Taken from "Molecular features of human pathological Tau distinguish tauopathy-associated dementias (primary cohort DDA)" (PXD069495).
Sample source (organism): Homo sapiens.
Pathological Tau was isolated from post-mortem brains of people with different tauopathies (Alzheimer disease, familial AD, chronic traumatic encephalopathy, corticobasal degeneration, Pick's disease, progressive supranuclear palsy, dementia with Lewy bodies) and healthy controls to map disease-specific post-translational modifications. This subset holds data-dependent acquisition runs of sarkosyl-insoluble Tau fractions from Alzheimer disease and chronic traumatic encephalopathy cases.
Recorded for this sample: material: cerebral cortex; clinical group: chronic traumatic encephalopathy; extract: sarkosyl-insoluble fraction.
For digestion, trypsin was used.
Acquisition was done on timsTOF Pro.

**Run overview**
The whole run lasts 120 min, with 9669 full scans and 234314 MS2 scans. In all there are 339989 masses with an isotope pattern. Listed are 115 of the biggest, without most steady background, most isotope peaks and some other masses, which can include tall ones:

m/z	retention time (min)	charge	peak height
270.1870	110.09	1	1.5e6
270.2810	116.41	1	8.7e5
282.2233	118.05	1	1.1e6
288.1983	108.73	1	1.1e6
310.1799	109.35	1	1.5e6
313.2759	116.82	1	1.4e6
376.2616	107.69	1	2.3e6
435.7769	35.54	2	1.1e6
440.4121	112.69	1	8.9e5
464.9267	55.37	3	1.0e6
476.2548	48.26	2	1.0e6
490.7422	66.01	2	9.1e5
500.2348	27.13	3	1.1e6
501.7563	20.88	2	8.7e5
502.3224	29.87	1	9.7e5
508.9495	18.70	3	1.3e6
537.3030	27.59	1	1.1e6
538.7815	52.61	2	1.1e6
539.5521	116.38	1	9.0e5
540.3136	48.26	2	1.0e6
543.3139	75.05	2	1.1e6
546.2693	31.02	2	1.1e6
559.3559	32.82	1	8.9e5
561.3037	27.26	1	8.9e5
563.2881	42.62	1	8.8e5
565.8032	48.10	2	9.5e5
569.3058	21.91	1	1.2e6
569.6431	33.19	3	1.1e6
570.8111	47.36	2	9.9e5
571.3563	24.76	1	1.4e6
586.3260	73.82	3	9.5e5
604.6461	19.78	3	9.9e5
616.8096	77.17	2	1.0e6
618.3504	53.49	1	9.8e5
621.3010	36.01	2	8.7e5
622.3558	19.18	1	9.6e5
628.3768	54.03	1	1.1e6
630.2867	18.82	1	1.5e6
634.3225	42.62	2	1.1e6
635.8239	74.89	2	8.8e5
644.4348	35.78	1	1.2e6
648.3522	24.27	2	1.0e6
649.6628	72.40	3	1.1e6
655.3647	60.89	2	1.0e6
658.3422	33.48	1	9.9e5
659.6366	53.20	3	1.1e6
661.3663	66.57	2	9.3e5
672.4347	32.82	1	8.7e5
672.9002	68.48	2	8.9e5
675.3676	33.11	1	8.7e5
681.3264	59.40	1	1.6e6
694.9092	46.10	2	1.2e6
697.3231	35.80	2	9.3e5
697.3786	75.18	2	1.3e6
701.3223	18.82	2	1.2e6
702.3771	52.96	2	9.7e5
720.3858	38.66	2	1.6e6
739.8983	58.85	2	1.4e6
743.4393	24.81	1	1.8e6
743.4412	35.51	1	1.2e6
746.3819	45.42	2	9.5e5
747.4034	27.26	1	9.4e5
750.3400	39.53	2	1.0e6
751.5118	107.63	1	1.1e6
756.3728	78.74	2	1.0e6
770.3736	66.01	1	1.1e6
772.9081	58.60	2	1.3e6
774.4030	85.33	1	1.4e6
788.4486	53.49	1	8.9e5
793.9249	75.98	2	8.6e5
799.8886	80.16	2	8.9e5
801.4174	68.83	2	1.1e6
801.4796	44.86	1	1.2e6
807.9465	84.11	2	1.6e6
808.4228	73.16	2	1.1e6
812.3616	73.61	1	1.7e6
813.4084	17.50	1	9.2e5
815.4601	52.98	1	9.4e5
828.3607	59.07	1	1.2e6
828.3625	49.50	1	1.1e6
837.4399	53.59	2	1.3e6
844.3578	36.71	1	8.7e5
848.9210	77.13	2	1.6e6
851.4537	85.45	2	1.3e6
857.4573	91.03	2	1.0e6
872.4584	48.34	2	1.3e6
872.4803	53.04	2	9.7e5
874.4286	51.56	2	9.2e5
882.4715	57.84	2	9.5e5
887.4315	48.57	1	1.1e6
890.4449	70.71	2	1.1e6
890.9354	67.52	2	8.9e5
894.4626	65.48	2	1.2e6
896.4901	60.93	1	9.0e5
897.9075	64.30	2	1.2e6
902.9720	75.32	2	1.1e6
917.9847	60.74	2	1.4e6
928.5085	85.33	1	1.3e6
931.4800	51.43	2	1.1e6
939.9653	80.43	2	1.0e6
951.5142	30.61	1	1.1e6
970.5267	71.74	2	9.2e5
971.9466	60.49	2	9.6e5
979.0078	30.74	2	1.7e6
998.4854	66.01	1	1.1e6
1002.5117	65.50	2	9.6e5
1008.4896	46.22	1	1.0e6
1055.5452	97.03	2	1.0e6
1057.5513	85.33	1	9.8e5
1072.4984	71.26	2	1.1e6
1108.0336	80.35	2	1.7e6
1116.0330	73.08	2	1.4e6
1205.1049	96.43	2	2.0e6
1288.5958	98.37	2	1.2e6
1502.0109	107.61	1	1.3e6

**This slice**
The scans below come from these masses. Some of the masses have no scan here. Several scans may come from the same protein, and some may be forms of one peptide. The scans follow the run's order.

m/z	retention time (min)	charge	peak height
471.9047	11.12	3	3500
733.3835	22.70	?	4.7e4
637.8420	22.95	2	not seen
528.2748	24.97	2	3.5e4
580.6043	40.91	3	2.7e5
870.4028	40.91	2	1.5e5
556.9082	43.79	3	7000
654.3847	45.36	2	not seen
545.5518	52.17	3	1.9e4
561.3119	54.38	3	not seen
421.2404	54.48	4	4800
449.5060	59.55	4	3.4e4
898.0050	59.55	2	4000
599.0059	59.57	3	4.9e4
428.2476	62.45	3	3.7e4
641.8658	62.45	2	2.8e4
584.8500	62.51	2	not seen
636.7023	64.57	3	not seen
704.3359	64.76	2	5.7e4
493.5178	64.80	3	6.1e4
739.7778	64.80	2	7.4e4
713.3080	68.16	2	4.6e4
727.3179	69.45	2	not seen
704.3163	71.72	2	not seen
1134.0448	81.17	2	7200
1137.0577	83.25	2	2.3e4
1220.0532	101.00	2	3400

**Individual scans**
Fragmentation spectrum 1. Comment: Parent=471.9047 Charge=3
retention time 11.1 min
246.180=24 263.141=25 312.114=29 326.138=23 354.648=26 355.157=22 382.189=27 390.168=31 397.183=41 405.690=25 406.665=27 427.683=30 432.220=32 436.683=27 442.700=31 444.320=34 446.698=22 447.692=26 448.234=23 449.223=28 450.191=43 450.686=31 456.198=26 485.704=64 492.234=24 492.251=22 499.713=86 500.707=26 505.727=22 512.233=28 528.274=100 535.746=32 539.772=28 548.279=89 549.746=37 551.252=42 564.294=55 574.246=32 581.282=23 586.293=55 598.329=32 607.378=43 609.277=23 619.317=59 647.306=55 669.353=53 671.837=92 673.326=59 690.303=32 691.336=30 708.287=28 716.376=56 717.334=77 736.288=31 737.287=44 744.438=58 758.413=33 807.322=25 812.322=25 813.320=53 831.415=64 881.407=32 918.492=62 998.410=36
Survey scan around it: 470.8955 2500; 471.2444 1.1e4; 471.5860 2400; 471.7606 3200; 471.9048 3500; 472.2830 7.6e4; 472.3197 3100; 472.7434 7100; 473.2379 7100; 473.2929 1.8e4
Plausible peptides:
1. ASEAHC[Propionamide]HYVVVK, very strong, 99%
Labelled peaks: y2 246.180, y4 444.320, y5 607.378, y6 744.438, y7 918.492, y8++ 528.274, y11++ 671.837, b7 807.322, b8++ 485.704, y10-H2O++ 619.317, int. C[Propionamide]HYV 574.246

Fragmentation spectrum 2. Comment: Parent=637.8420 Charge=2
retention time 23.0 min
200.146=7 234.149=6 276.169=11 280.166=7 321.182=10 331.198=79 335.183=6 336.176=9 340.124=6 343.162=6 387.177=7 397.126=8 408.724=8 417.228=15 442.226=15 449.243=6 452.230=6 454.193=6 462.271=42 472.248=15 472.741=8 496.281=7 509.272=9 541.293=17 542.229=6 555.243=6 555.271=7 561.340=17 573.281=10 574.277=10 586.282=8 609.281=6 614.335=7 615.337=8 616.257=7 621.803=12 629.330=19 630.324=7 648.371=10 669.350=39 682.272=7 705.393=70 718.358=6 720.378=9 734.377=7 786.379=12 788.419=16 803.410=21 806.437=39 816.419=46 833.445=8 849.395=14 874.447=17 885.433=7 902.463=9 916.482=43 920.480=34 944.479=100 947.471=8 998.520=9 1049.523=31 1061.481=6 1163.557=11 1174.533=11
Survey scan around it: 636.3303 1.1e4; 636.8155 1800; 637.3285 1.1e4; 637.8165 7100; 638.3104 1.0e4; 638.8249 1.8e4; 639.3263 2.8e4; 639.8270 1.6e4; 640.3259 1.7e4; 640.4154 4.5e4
Plausible peptides:
1. C[Propionamide]RPLQFQPSK, strong, 95%
Labelled peaks: y2 234.149, y3 331.198, y6 734.377, b4 541.293, b5 669.350, b5++ 335.183, b6 816.419, b7 944.479, b7++ 472.741, y4-NH3 442.226, a7 916.482, p-NH3++ 629.330, int. PLQFQ 614.335
Probably mixed in: INENTGSVSVTR, 2+, precursor 638.83. Ions: y2 276.169, y4 462.271, y5 561.340, y6 648.371, y7 705.393, y8 806.437, y9 920.480, y10 1049.523

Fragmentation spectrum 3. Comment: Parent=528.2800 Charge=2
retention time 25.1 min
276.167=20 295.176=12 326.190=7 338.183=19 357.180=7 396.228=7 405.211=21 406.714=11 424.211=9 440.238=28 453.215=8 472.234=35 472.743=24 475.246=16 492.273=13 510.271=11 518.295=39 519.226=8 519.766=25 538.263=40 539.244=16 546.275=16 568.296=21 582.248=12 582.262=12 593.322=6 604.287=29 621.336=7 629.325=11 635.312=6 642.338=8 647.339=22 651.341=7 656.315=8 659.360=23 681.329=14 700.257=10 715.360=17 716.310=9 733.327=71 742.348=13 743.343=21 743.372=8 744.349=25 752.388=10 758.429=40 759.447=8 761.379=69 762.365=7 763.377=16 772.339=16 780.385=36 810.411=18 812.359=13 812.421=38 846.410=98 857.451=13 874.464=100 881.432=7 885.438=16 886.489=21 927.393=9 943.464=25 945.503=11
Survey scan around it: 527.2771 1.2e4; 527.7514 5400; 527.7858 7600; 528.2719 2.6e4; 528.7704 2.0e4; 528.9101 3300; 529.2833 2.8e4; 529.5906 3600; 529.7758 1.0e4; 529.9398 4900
Plausible peptides: none found

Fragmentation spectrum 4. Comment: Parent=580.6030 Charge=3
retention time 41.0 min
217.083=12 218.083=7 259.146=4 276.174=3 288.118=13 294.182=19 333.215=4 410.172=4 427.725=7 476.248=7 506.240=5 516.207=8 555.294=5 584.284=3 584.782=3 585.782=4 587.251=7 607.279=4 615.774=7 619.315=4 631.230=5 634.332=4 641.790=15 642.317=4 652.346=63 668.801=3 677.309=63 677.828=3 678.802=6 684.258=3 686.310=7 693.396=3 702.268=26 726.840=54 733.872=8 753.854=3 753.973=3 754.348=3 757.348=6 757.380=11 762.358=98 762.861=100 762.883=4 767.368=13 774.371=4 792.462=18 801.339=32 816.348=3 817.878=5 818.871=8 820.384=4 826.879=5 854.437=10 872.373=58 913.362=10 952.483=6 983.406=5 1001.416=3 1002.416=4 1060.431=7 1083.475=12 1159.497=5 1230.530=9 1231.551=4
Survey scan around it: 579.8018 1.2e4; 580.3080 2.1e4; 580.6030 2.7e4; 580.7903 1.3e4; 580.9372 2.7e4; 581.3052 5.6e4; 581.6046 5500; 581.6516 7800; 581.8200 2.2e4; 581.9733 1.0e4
Plausible peptides:
1. SEAVADREDDPNFFK, very strong, 99%
Labelled peaks: y2 294.182, y4 555.294, y5 652.346, y6 767.368, y9++ 584.284, y10++ 641.790, y11++ 677.309, y12++ 726.840, y13++ 762.358, y14++ 826.879, b2 217.083, b3 288.118, y11-NH3++ 668.801, y13-NH3++ 753.854, y14-H2O++ 817.878, int. PNFF 506.240, int. DRED 516.207, y9++ M+1 584.782, y13++ M+1 762.861

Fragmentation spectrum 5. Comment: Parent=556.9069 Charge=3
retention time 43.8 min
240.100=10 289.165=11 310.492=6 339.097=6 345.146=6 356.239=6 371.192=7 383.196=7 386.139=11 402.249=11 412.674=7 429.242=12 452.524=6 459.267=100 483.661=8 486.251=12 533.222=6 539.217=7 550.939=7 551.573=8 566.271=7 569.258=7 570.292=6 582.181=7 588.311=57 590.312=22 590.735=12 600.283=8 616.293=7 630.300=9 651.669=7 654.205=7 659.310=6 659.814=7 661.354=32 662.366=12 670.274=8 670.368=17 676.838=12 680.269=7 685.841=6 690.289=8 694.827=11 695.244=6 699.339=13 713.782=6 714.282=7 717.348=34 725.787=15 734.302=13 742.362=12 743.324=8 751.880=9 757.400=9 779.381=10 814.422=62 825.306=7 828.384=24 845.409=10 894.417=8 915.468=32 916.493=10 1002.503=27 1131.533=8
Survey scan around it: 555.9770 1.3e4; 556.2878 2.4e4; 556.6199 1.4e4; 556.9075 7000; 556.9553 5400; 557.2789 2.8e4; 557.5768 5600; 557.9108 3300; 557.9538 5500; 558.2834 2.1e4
Plausible peptides:
1. AIEQSIEQEEGLNR and an iron(III) ion in place of three protons (+52.911 Da), position not fixed by the fragments, strong, 90%
Labelled peaks: y2 289.165, y3 402.249, y4 459.267, y5 588.311, y6 717.348, y7 845.409, b5 582.181, b6 695.244, y5-H2O 570.292, y6-H2O 699.339, y7-NH3 828.384, int. IEQ 371.192

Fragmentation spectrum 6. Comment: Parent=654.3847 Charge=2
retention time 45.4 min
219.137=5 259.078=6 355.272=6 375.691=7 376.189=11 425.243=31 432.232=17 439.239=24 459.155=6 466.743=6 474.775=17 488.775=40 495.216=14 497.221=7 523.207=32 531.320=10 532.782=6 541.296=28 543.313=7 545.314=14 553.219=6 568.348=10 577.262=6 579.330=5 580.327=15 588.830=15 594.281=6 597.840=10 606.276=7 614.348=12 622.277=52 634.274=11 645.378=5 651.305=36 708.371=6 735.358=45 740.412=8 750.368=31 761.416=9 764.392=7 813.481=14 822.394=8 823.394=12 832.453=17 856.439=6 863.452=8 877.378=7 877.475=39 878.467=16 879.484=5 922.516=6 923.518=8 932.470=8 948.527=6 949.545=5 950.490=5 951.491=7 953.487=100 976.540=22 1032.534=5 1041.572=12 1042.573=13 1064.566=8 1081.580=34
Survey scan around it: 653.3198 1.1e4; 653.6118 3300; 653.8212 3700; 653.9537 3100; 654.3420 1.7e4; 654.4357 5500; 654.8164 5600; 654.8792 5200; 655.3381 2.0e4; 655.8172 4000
Plausible peptides:
1. IIKPC[Propionamide]NHVLSL, very strong, 99%
Labelled peaks: y2 219.137, y5 568.348, y7 856.439, y8 953.487, y9 1081.580, y9++ 541.296, y10++ 597.840, b3 355.272, b6 740.412, b7 877.475, b7++ 439.239, b8 976.540, b8++ 488.775, b9++ 545.314, b10++ 588.830, y9-NH3 1064.566, y9-NH3++ 532.782, b10-NH3++ 580.327, p-H2O++ 645.378, int. PC[Propionamide]NH 523.207, int. PC[Propionamide]NHV 622.277, int. PC[Propionamide]NHVL 735.358

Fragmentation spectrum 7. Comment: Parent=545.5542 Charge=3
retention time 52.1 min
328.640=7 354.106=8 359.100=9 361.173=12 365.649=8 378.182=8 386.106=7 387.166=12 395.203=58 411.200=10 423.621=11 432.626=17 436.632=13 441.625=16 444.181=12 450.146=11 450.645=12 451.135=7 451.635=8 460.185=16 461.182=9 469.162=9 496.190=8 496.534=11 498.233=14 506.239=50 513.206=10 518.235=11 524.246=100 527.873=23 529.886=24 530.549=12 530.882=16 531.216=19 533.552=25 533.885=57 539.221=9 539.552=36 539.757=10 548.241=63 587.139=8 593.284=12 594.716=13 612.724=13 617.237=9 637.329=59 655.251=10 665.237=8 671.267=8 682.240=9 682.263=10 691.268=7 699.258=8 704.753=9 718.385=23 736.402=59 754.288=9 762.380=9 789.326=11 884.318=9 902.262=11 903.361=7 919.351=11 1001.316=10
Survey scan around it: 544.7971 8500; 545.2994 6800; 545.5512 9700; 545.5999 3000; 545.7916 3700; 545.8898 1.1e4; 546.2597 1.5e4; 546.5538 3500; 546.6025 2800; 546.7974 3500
Plausible peptides:
1. RDDGSWEVIEGYR with an iron(III) ion in place of three protons (+52.911 Da); the site is not settled, strong, 90%
Labelled peaks: y3 395.203, y4 524.246, y5 637.329, y6 736.402, y11++ 682.263, b3 387.166, b4 444.181, b5 531.216, y3-NH3 378.182, y4-H2O 506.239, y6-H2O 718.385, b5-H2O 513.206, p-H2O+++ 539.552

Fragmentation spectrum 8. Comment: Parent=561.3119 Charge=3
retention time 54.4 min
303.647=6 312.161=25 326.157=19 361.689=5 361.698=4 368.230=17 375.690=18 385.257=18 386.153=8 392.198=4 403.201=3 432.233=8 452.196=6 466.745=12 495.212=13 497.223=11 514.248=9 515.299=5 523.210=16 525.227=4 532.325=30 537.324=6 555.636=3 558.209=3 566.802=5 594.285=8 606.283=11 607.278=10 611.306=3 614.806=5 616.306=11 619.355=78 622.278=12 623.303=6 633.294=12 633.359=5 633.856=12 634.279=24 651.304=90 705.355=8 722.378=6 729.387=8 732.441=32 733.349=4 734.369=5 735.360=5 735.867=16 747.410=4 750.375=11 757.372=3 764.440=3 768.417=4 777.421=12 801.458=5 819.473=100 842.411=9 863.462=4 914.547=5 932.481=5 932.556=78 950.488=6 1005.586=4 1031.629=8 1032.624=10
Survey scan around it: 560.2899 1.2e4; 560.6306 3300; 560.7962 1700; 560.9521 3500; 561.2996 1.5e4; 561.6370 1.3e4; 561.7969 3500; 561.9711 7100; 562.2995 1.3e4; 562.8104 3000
Plausible peptides:
1. KPC[Propionamide]NHVLSLSFPIR, very strong, 99%
Labelled peaks: y3 385.257, y4 532.325, y5 619.355, y6 732.441, y7 819.473, y8 932.556, y9 1031.629, y13++ 777.421, b4 514.248, b5 651.304, b5++ 326.157, b6 750.375, b6++ 375.690, b7 863.462, b7++ 432.233, b8 950.488, y3-NH3 368.230, y4-NH3 515.299, y7-H2O 801.458, y8-H2O 914.547, y11-NH3++ 633.359, y13-H2O++ 768.417, b4-NH3 497.223, b5-H2O 633.294, b5-NH3 634.279, b6-NH3 733.349, b8-H2O 932.481, b8-H2O++ 466.745, b10-H2O++ 566.802, a6 722.378, p-NH3+++ 555.636, int. PC[Propionamide]N 386.153, int. PC[Propionamide]NH 523.210, int. C[Propionamide]NHV 525.227, int. PC[Propionamide]NHV 622.278, int. PC[Propionamide]NHVL 735.360

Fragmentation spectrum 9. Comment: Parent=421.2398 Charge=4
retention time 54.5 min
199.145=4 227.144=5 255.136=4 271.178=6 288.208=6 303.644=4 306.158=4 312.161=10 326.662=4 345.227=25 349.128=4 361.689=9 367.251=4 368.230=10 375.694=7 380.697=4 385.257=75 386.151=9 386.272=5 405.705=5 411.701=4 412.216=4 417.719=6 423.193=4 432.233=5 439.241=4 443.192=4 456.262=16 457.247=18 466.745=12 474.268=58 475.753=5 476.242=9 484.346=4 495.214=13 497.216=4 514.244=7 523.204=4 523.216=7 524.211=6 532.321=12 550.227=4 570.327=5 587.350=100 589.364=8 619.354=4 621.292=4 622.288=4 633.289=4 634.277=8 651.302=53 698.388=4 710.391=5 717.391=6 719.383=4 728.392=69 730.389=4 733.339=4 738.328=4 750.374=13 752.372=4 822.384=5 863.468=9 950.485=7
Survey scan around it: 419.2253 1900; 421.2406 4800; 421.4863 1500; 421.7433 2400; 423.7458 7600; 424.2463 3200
The same neutral mass as scan 8, at another charge and at about the same time. Recurring here: that scan's b6, b6++, b7, b7++, b8, y3, y4 and y5.
Plausible peptides:
1. KPC[Propionamide]NHVLSLSFPIR, very strong, 99%
Labelled peaks: y2 288.208, y3 385.257, y4 532.321, y5 619.354, b4 514.244, b5 651.302, b6 750.374, b6++ 375.694, b7 863.468, b7++ 432.233, b8 950.485, b8++ 475.753, y2-NH3 271.178, y3-NH3 368.230, b4-NH3 497.216, b5-H2O 633.289, b5-NH3 634.277, b6-NH3 733.339, b8-H2O++ 466.745, int. PC[Propionamide]N 386.151

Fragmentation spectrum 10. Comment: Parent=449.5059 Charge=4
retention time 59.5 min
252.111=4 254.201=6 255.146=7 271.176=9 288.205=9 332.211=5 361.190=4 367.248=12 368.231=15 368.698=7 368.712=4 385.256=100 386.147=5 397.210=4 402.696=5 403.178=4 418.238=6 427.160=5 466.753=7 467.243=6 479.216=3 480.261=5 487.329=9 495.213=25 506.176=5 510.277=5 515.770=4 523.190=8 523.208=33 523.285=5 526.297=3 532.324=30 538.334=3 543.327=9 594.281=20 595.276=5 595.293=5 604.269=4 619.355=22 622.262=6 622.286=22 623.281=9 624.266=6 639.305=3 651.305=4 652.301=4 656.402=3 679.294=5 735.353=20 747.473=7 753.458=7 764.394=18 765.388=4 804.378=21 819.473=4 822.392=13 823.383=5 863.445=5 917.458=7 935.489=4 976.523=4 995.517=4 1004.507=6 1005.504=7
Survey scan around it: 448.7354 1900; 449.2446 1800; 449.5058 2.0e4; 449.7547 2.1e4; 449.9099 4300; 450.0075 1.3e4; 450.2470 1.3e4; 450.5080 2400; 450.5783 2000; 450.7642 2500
Against scan 9, this peptide measures about 113.06 Da heavier. Shared peaks include scan 9's y2, y3, y4 and y5. Shifted by that mass: scan 9's b6 to 863.445 (b7 here), b7 to 976.523 (b8 here).
Plausible peptides:
1. IKPC[Propionamide]NHVLSLSFPIR, very strong, 99%
Labelled peaks: y2 288.205, y3 385.256, y4 532.324, y5 619.355, y7 819.473, b6 764.394, b7 863.445, b8 976.523, y2-NH3 271.176, y3-H2O 367.248, y3-NH3 368.231, b8-NH3++ 480.261, b9-H2O++ 523.285, int. PC[Propionamide]N 386.147, int. PC[Propionamide]NH 523.208

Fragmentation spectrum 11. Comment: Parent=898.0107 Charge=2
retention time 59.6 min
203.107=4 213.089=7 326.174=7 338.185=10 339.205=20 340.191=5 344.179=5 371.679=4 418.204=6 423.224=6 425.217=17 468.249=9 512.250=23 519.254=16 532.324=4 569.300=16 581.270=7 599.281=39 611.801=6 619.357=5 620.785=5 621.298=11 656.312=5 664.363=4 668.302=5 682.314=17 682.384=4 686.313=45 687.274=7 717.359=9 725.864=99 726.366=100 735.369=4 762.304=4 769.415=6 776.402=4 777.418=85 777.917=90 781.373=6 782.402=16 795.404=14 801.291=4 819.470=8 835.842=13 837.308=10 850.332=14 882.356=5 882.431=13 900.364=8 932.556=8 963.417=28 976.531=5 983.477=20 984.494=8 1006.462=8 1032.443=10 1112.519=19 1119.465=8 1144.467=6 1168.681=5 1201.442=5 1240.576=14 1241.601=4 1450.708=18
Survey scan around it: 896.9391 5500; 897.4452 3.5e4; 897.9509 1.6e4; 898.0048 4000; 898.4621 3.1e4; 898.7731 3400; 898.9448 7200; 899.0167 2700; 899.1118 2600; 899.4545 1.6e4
Same neutral mass as scan 10, in a different charge state and at about the same time. Recurring here: scan 10's b8, y4, y5 and y7.
Plausible peptides:
1. IKPC[Propionamide]NHVLSLSFPIR, moderate, 75%
Labelled peaks: y4 532.324, y5 619.357, y7 819.470, y8 932.556, y10 1168.681, y13++ 777.418, b8 976.531, b7-H2O++ 423.224, y13++ M+1 777.917

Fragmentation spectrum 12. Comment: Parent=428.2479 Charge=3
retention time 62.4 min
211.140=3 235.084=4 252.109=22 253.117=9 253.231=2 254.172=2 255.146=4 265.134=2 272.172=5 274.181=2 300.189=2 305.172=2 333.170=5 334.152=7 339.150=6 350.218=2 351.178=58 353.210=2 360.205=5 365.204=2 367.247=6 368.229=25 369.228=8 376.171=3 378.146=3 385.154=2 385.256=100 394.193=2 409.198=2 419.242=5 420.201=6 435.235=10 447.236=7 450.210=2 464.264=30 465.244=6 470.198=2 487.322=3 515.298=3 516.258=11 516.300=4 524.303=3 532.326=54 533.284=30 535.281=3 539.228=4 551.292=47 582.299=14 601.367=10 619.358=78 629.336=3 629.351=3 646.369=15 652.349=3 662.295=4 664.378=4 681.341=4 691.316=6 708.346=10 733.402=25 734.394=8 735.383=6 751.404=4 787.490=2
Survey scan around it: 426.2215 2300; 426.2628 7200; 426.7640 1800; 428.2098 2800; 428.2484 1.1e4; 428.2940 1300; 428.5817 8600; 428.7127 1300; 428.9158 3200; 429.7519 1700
Compared with scan 8, the neutral mass is about 399.19 Da lighter. Recurring here: scan 8's y3, y4 and y5. Shifted by that mass: scan 8's b5 to 252.109 (b2 here), b6 to 351.178 (b3 here), b7 to 464.264 (b4 here), b8 to 551.292 (b5 here).
Plausible peptides:
1. NHVLSLSFPIR, very strong, 99%
Labelled peaks: y3 385.256, y4 532.326, y5 619.358, b2 252.109, b3 351.178, b4 464.264, b5 551.292, b6 664.378, b7 751.404, y3-H2O 367.247, y3-NH3 368.229, y4-NH3 515.298, b2-NH3 235.084, b3-H2O 333.170, b3-NH3 334.152, b4-NH3 447.236, b5-H2O 533.284, b6-H2O 646.369, b7-H2O 733.402, b7-NH3 734.394, int. VLS 300.189, int. HVL 350.218

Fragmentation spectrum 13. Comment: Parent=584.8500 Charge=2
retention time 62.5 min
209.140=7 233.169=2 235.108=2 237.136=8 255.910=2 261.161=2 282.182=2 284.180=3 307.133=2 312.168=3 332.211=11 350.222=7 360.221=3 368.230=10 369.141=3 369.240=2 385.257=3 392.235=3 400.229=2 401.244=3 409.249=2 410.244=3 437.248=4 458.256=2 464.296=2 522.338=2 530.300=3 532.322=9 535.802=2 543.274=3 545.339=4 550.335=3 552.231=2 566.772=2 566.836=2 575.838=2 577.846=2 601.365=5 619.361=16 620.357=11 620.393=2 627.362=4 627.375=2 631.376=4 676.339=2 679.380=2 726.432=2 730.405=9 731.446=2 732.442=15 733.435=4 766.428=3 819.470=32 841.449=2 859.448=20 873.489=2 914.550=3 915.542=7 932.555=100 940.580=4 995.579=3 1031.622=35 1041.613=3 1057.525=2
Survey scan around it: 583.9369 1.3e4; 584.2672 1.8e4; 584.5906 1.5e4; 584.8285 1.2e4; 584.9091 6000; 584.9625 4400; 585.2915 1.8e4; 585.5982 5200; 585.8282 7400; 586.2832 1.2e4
Against scan 12, the neutral mass is about 114.04 Da lighter. The peaks in common include scan 12's y3, y4 and y5. Moved by the same mass: scan 12's b3 to 237.136 (b2 here), b4 to 350.222 (b3 here), b5 to 437.248 (b4 here), b6 to 550.335 (b5 here).
Plausible peptides:
1. HVLSLSFPIR, very strong, 99%
Labelled peaks: y3 385.257, y4 532.322, y5 619.361, y6 732.442, y7 819.470, y7++ 410.244, y8 932.555, y9 1031.622, b2 237.136, b3 350.222, b4 437.248, b5 550.335, y3-NH3 368.230, y8-H2O 914.550, y8-NH3 915.542, b3-H2O 332.211, b7-H2O 766.428, a2 209.140, a5 522.338, p-H2O++ 575.838, int. SF 235.108

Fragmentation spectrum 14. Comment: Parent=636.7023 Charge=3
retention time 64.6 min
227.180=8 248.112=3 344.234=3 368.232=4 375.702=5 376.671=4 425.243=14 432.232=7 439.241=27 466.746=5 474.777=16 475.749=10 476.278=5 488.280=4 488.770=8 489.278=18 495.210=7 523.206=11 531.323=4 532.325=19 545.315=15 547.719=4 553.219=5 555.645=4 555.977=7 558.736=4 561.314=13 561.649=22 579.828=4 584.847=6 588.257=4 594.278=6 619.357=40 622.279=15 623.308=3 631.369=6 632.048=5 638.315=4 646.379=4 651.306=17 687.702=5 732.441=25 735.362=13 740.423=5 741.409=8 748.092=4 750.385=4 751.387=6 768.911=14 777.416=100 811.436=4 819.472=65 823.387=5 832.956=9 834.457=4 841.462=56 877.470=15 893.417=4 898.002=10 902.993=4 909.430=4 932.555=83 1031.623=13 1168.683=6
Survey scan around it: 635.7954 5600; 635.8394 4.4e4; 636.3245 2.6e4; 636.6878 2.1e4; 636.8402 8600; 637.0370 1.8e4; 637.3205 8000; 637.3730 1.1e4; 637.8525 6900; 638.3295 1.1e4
Against scan 10, this peptide measures about 113.09 Da heavier. Recurring here: that scan's y4, y5 and y7. Shifted by that mass: that scan's b6 to 877.470 (b7 here).
Plausible peptides:
1. IIKPC[Propionamide]NHVLSLSFPIR, very strong, 99%
Labelled peaks: y4 532.325, y5 619.357, y6 732.441, y7 819.472, y8 932.555, y9 1031.623, y10 1168.683, y10++ 584.847, y13++ 777.416, y14++ 841.462, y14+++ 561.314, y15++ 898.002, b7 877.470, b7++ 439.241, b8++ 488.770, b9++ 545.315, y3-NH3 368.232, y14-NH3++ 832.956, b10-H2O++ 579.828, int. PC[Propionamide]NH 523.206, int. PC[Propionamide]NHV 622.279, int. PC[Propionamide]NHVL 735.362, y14+++ M+1 561.649

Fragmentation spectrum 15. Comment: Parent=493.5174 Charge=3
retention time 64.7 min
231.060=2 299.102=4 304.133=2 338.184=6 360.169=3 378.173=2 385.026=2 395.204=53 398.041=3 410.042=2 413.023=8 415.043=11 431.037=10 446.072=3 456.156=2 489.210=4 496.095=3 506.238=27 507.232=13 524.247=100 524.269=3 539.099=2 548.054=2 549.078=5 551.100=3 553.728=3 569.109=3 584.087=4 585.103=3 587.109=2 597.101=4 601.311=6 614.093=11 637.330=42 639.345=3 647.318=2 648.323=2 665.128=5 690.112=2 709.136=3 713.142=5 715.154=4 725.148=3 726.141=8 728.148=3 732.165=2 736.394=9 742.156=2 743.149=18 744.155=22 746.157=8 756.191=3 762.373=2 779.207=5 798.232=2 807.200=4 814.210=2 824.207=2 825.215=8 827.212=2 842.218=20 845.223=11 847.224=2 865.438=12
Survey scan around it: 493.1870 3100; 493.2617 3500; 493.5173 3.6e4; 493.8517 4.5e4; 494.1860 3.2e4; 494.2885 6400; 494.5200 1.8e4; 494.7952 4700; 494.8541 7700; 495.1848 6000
Relative to scan 7, this peptide measures about 156.11 Da lighter. The peaks in common include that scan's y3, y4, y5 and y6.
Plausible peptides:
1. DDGSWEVIEGYR + an iron(III) ion in place of three protons (+52.911 Da) (site open), strong, 90%
Labelled peaks: y2 338.184, y3 395.204, y4 524.247, y5 637.330, y6 736.394, y7 865.438, b6 743.149, b7 842.218, y3-NH3 378.173, y4-H2O 506.238, b7-H2O 824.207, a6 715.154

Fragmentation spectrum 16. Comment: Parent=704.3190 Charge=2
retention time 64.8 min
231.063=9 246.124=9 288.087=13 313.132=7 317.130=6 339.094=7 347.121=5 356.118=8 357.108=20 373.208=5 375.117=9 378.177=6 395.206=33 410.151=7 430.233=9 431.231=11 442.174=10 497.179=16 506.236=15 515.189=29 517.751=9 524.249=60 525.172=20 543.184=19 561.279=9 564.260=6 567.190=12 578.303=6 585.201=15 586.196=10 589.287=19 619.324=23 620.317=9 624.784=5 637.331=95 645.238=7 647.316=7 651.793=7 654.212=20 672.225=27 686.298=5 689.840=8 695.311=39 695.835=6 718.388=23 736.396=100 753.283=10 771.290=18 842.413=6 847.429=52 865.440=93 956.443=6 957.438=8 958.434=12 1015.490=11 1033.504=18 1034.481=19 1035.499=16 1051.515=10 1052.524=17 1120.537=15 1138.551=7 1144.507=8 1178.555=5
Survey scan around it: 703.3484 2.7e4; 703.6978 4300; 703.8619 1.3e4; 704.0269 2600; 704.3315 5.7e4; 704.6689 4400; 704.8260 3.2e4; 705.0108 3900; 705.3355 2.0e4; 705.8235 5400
Against scan 15, this peptide measures about 70.91 Da lighter. Shared peaks include scan 15's y3, y4, y5, y6 and y7.
Plausible peptides:
1. DDGS[Dehydrated]WEVIEGYR, moderate, 75%
Labelled peaks: y3 395.206, y4 524.249, y5 637.331, y6 736.396, y7 865.440, y8 1051.515, y9 1120.537, y10++ 589.287, b2 231.063, b3 288.087, b4 357.108, b5 543.184, b6 672.225, b7 771.290, y3-NH3 378.177, y4-H2O 506.236, y5-H2O 619.324, y6-H2O 718.388, y7-H2O 847.429, y8-H2O 1033.504, y8-NH3 1034.481, y8-NH3++ 517.751, b4-H2O 339.094, b5-H2O 525.172, b6-H2O 654.212, b7-H2O 753.283, a5 515.189, p-H2O++ 695.311, int. GS[Dehydrated]W 313.132, int. GS[Dehydrated]WE 442.174

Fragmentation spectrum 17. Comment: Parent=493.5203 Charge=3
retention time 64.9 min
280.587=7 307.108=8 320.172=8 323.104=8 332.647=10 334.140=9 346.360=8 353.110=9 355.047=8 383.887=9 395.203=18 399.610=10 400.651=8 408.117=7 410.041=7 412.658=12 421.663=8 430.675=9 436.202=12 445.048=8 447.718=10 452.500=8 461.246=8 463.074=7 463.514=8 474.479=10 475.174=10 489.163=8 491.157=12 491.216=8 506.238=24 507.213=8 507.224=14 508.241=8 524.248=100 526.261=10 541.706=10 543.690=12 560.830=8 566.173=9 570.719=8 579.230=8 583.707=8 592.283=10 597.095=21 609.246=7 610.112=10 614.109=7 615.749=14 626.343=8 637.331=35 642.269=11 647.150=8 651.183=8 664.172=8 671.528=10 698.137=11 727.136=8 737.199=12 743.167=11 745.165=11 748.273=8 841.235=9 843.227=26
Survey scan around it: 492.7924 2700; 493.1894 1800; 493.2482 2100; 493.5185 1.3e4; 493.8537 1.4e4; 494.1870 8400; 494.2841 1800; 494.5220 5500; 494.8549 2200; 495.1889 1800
Plausible peptides:
1. DDGSWEVIEGYR with an iron(III) ion in place of three protons (+52.911 Da); the site is not settled, weak, 40%
Labelled peaks: y3 395.203, y4 524.248, y5 637.331, y8++ 526.261, b5 614.109, y2-H2O 320.172, y4-H2O 506.238, y4-NH3 507.224

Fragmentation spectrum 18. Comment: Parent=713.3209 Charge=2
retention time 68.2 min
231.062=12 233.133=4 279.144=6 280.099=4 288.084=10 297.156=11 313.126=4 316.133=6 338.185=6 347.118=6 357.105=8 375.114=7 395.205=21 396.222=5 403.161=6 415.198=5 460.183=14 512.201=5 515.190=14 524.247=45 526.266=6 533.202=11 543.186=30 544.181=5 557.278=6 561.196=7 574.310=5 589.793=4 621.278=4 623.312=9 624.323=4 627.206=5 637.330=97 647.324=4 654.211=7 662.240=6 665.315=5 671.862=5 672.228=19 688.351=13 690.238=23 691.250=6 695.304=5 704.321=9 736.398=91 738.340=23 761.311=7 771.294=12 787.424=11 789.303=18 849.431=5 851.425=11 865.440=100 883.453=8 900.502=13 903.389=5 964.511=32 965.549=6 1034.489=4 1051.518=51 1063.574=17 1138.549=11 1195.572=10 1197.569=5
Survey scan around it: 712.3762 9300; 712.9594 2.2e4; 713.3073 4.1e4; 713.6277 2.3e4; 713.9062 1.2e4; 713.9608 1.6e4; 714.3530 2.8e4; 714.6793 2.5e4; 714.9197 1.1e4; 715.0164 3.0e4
Compared with scan 15, this peptide measures about 52.90 Da lighter. Shared peaks include scan 15's y2, y3, y4, y5, y6 and y7. Moved by the same mass: that scan's b6 to 690.238, b7 to 789.303.
Plausible peptides:
1. DDGSWEVIEGYR, very strong, 99%
Labelled peaks: y2 338.185, y3 395.205, y4 524.247, y5 637.330, y6 736.398, y7 865.440, y8 1051.518, y8++ 526.266, y9 1138.549, y10 1195.572, b2 231.062, b3 288.084, b4 375.114, b5 561.196, b6 690.238, b7 789.303, y8-NH3 1034.489, b4-H2O 357.105, b5-H2O 543.186, b6-H2O 672.228, b7-H2O 771.294, a4 347.118, a5 533.202, a6 662.240, a7 761.311, p-H2O++ 704.321, int. SWE 403.161, int. WEV 415.198, int. GSWE 460.183

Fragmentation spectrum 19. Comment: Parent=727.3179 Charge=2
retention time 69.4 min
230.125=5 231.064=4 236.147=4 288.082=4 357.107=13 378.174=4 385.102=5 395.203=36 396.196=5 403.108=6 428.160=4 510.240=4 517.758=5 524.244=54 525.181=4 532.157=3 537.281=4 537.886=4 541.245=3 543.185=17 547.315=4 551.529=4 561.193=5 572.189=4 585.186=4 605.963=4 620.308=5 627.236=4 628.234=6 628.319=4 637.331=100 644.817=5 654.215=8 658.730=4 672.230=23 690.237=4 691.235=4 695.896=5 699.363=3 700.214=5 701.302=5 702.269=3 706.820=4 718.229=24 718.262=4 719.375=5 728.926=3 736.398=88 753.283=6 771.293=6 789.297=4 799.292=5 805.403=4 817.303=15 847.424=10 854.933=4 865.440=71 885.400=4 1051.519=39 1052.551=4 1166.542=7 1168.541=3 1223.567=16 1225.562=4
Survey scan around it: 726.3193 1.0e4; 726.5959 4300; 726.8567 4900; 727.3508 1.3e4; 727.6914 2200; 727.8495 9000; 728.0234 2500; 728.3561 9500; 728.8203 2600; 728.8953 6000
Relative to scan 18, this peptide measures about 27.99 Da heavier. Recurring here: scan 18's b3, y3, y4, y5, y6, y7 and y8. Shifted by that mass: scan 18's b4 to 403.108, b6 to 718.229, b7 to 817.303, y9 to 1166.542, y10 to 1223.567.
Plausible peptides:
1. DDGS[Formyl]WEVIEGYR, strong, 90%
Labelled peaks: y3 395.203, y4 524.244, y5 637.331, y6 736.398, y7 865.440, y8 1051.519, y9 1166.542, y10 1223.567, b3 288.082, b4 403.108, b6 718.229, b7 817.303, y3-NH3 378.174, y5-NH3 620.308, y6-NH3 719.375, y7-H2O 847.424, b4-H2O 385.102, b6-H2O 700.214, b7-H2O 799.292, a6 690.237

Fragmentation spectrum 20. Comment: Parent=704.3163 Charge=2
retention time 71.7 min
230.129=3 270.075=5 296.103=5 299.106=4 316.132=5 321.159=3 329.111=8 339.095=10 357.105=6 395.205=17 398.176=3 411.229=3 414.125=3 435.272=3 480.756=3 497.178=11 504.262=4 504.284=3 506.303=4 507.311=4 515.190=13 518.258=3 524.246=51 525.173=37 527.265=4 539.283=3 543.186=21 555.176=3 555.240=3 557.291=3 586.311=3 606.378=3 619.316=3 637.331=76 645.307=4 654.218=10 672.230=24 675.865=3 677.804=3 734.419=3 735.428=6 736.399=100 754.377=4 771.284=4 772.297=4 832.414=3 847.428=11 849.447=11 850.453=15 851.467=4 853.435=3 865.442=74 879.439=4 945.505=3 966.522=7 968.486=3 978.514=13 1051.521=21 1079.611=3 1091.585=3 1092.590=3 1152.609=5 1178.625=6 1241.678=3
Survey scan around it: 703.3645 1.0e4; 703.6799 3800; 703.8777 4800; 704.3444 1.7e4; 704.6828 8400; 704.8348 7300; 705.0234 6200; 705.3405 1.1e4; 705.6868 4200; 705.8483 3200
Plausible peptides:
1. D[Dehydrated]DGSWEVIEGYR, weak, 40%
2. DD[Dehydrated]GSWEVIEGYR, weak, 40%
3. DDGS[Dehydrated]WEVIEGYR, very weak, 10%
Labelled peaks, taking the likeliest candidate: y3 395.205, y4 524.246, y5 637.331, y6 736.399, y7 865.442, y8 1051.521, b3 270.075, b4 357.105, b5 543.186, b6 672.230, y2-NH3 321.159, y5-H2O 619.316, y7-H2O 847.428, b4-H2O 339.095, b5-H2O 525.173, b6-H2O 654.218, a4 329.111, a5 515.190, int. WE 316.132

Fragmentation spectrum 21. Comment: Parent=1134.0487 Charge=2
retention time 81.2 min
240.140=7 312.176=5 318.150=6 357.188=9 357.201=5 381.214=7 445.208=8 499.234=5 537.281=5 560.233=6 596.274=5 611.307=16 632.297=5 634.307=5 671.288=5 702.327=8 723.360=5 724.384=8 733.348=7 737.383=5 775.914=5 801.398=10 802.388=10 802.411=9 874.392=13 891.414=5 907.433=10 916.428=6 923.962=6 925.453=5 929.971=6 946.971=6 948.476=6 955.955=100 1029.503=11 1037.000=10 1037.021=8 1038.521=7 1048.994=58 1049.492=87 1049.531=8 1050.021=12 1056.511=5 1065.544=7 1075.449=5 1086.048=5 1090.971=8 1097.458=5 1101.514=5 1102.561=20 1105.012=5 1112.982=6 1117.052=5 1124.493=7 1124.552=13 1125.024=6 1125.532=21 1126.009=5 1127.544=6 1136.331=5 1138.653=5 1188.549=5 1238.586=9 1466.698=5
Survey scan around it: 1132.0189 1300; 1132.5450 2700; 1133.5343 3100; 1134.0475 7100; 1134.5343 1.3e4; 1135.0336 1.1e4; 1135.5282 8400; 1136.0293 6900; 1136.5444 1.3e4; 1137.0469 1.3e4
Plausible peptides:
1. AVWPTM[Oxidation]VDINSPESLTEAYK, very strong, 98%
Labelled peaks: y3 381.214, y5 611.307, y6 724.384, y10 1124.552, y11 1238.586, y13 1466.698, y16++ 907.433, y17++ 955.955, y18++ 1048.994, b3 357.188, b6 702.327, b7 801.398, b8 916.428, b9 1029.503, y17-CH4SO++ 923.962, b5-H2O 537.281, p-H2O++ 1125.024, p-NH3++ 1125.532, int. PTM[Oxidation]V 445.208, y18++ M+1 1049.492

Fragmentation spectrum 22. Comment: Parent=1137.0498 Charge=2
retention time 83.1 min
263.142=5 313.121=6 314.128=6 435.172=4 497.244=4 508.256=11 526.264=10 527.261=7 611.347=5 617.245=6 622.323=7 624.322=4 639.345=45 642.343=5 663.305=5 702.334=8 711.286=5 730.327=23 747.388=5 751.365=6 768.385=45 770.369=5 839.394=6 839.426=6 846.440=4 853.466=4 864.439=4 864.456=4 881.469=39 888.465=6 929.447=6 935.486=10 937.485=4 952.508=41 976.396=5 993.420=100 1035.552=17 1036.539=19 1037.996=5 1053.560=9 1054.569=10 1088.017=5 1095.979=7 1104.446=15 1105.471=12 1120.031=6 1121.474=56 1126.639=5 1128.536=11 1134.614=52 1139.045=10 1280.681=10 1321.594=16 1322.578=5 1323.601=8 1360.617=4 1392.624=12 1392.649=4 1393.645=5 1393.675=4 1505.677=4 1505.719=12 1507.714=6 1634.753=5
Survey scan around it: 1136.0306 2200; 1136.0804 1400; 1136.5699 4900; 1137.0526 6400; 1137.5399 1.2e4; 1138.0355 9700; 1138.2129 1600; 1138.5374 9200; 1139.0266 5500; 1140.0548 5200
Plausible peptides: none found

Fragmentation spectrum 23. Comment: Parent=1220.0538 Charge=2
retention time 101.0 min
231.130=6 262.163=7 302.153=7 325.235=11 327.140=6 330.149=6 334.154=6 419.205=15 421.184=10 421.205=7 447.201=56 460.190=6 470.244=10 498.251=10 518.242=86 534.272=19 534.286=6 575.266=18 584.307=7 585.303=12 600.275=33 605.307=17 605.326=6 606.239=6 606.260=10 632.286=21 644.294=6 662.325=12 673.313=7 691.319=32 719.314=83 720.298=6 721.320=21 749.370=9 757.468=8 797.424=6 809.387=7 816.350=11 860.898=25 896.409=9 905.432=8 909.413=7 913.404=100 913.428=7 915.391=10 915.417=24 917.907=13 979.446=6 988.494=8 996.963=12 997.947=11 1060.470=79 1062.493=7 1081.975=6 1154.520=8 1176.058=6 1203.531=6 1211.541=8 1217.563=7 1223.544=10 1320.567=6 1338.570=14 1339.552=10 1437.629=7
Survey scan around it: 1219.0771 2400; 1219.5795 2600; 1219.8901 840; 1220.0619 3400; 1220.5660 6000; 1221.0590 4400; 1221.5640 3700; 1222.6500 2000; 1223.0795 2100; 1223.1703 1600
Plausible peptides:
1. [Acetyl]-AFWAGGSPSVVDYFPSEDFYR, very strong, 99%
Labelled peaks: y4 600.275, y6 816.350, y7 913.404, y8 1060.470, y9 1223.544, y10 1338.570, y11 1437.629, y14++ 860.898, y18++ 996.963, b3 447.201, b4 518.242, b5 575.266, b6 632.286, b7 719.314, y10-H2O 1320.567, y20-H2O++ 1154.520, a3 419.205, a7 691.319, p-NH3++ 1211.541, int. FW 334.154

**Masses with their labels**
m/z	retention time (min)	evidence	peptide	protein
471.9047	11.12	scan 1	ASEAHC[Propionamide]HYVVVK	ACOX1
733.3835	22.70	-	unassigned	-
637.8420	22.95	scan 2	C[Propionamide]RPLQFQPSK	ATE1
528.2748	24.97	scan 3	unassigned	-
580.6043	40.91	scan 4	SEAVADREDDPNFFK	GLUD1
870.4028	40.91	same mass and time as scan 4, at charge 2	SEAVADREDDPNFFK	GLUD1
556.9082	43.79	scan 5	AIEQSIEQEEGLNR with an iron(III) ion in place of three protons (+52.911 Da); the site is not settled	STX1B
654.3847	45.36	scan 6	IIKPC[Propionamide]NHVLSL	GLUD1 (or a close relative)
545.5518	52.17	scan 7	RDDGSWEVIEGYR with an iron(III) ion in place of three protons (+52.911 Da) (unlocalised)	GLUD1 (or a close relative)
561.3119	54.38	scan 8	KPC[Propionamide]NHVLSLSFPIR	GLUD1 (or a close relative)
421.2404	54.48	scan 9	KPC[Propionamide]NHVLSLSFPIR	GLUD1 (or a close relative)
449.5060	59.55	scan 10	IKPC[Propionamide]NHVLSLSFPIR	GLUD1 (or a close relative)
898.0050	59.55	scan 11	IKPC[Propionamide]NHVLSLSFPIR (uncertain)	GLUD1 (or a close relative), if the peptide is right
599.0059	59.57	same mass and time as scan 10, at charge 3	IKPC[Propionamide]NHVLSLSFPIR	GLUD1 (or a close relative)
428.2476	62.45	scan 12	NHVLSLSFPIR	GLUD1 (or a close relative)
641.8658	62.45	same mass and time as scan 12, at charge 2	NHVLSLSFPIR	GLUD1 (or a close relative)
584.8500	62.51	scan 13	HVLSLSFPIR	GLUD1 (or a close relative)
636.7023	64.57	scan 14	IIKPC[Propionamide]NHVLSLSFPIR	GLUD1 (or a close relative)
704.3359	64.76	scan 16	DDGS[Dehydrated]WEVIEGYR (uncertain)	GLUD1 (or a close relative), if the peptide is right
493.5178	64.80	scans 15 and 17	DDGSWEVIEGYR and an iron(III) ion in place of three protons (+52.911 Da), position not fixed by the fragments	GLUD1 (or a close relative)
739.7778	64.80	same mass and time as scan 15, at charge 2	DDGSWEVIEGYR and an iron(III) ion in place of three protons (+52.911 Da), position not fixed by the fragments	GLUD1 (or a close relative)
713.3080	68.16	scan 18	DDGSWEVIEGYR	GLUD1 (or a close relative)
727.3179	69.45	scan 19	DDGS[Formyl]WEVIEGYR	GLUD1 (or a close relative)
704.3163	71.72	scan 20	D[Dehydrated]DGSWEVIEGYR (site uncertain)	GLUD1 (or a close relative)
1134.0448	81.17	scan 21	AVWPTM[Oxidation]VDINSPESLTEAYK	ACOX1
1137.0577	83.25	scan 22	unassigned	-
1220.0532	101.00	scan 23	[Acetyl]-AFWAGGSPSVVDYFPSEDFYR	ATE1

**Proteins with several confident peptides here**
- Scans 1 and 21: 2 peptides of Peroxisomal acyl-coenzyme A oxidase 1 (ACOX1, Q15067). These scans cover residues 469-488 and 526-537 of its 660 residues.
- Scans 2 and 23: 2 peptides of Arginyl-tRNA--protein transferase 1 (ATE1, O95260). These scans cover residues 2-22 and 79-88 of its 518 residues.
- Scans 4, 6, 7, 8, 9, 10, 12, 13, 14, 15, 18, 19 and 20: 9 peptides of Glutamate dehydrogenase 1, mitochondrial (GLUD1, P00367). These scans cover residues 54-68 and 108-136 of its 558 residues. 8 of the peptides could also come from a close relative. Scans 11, 16 and 17 may belong here too.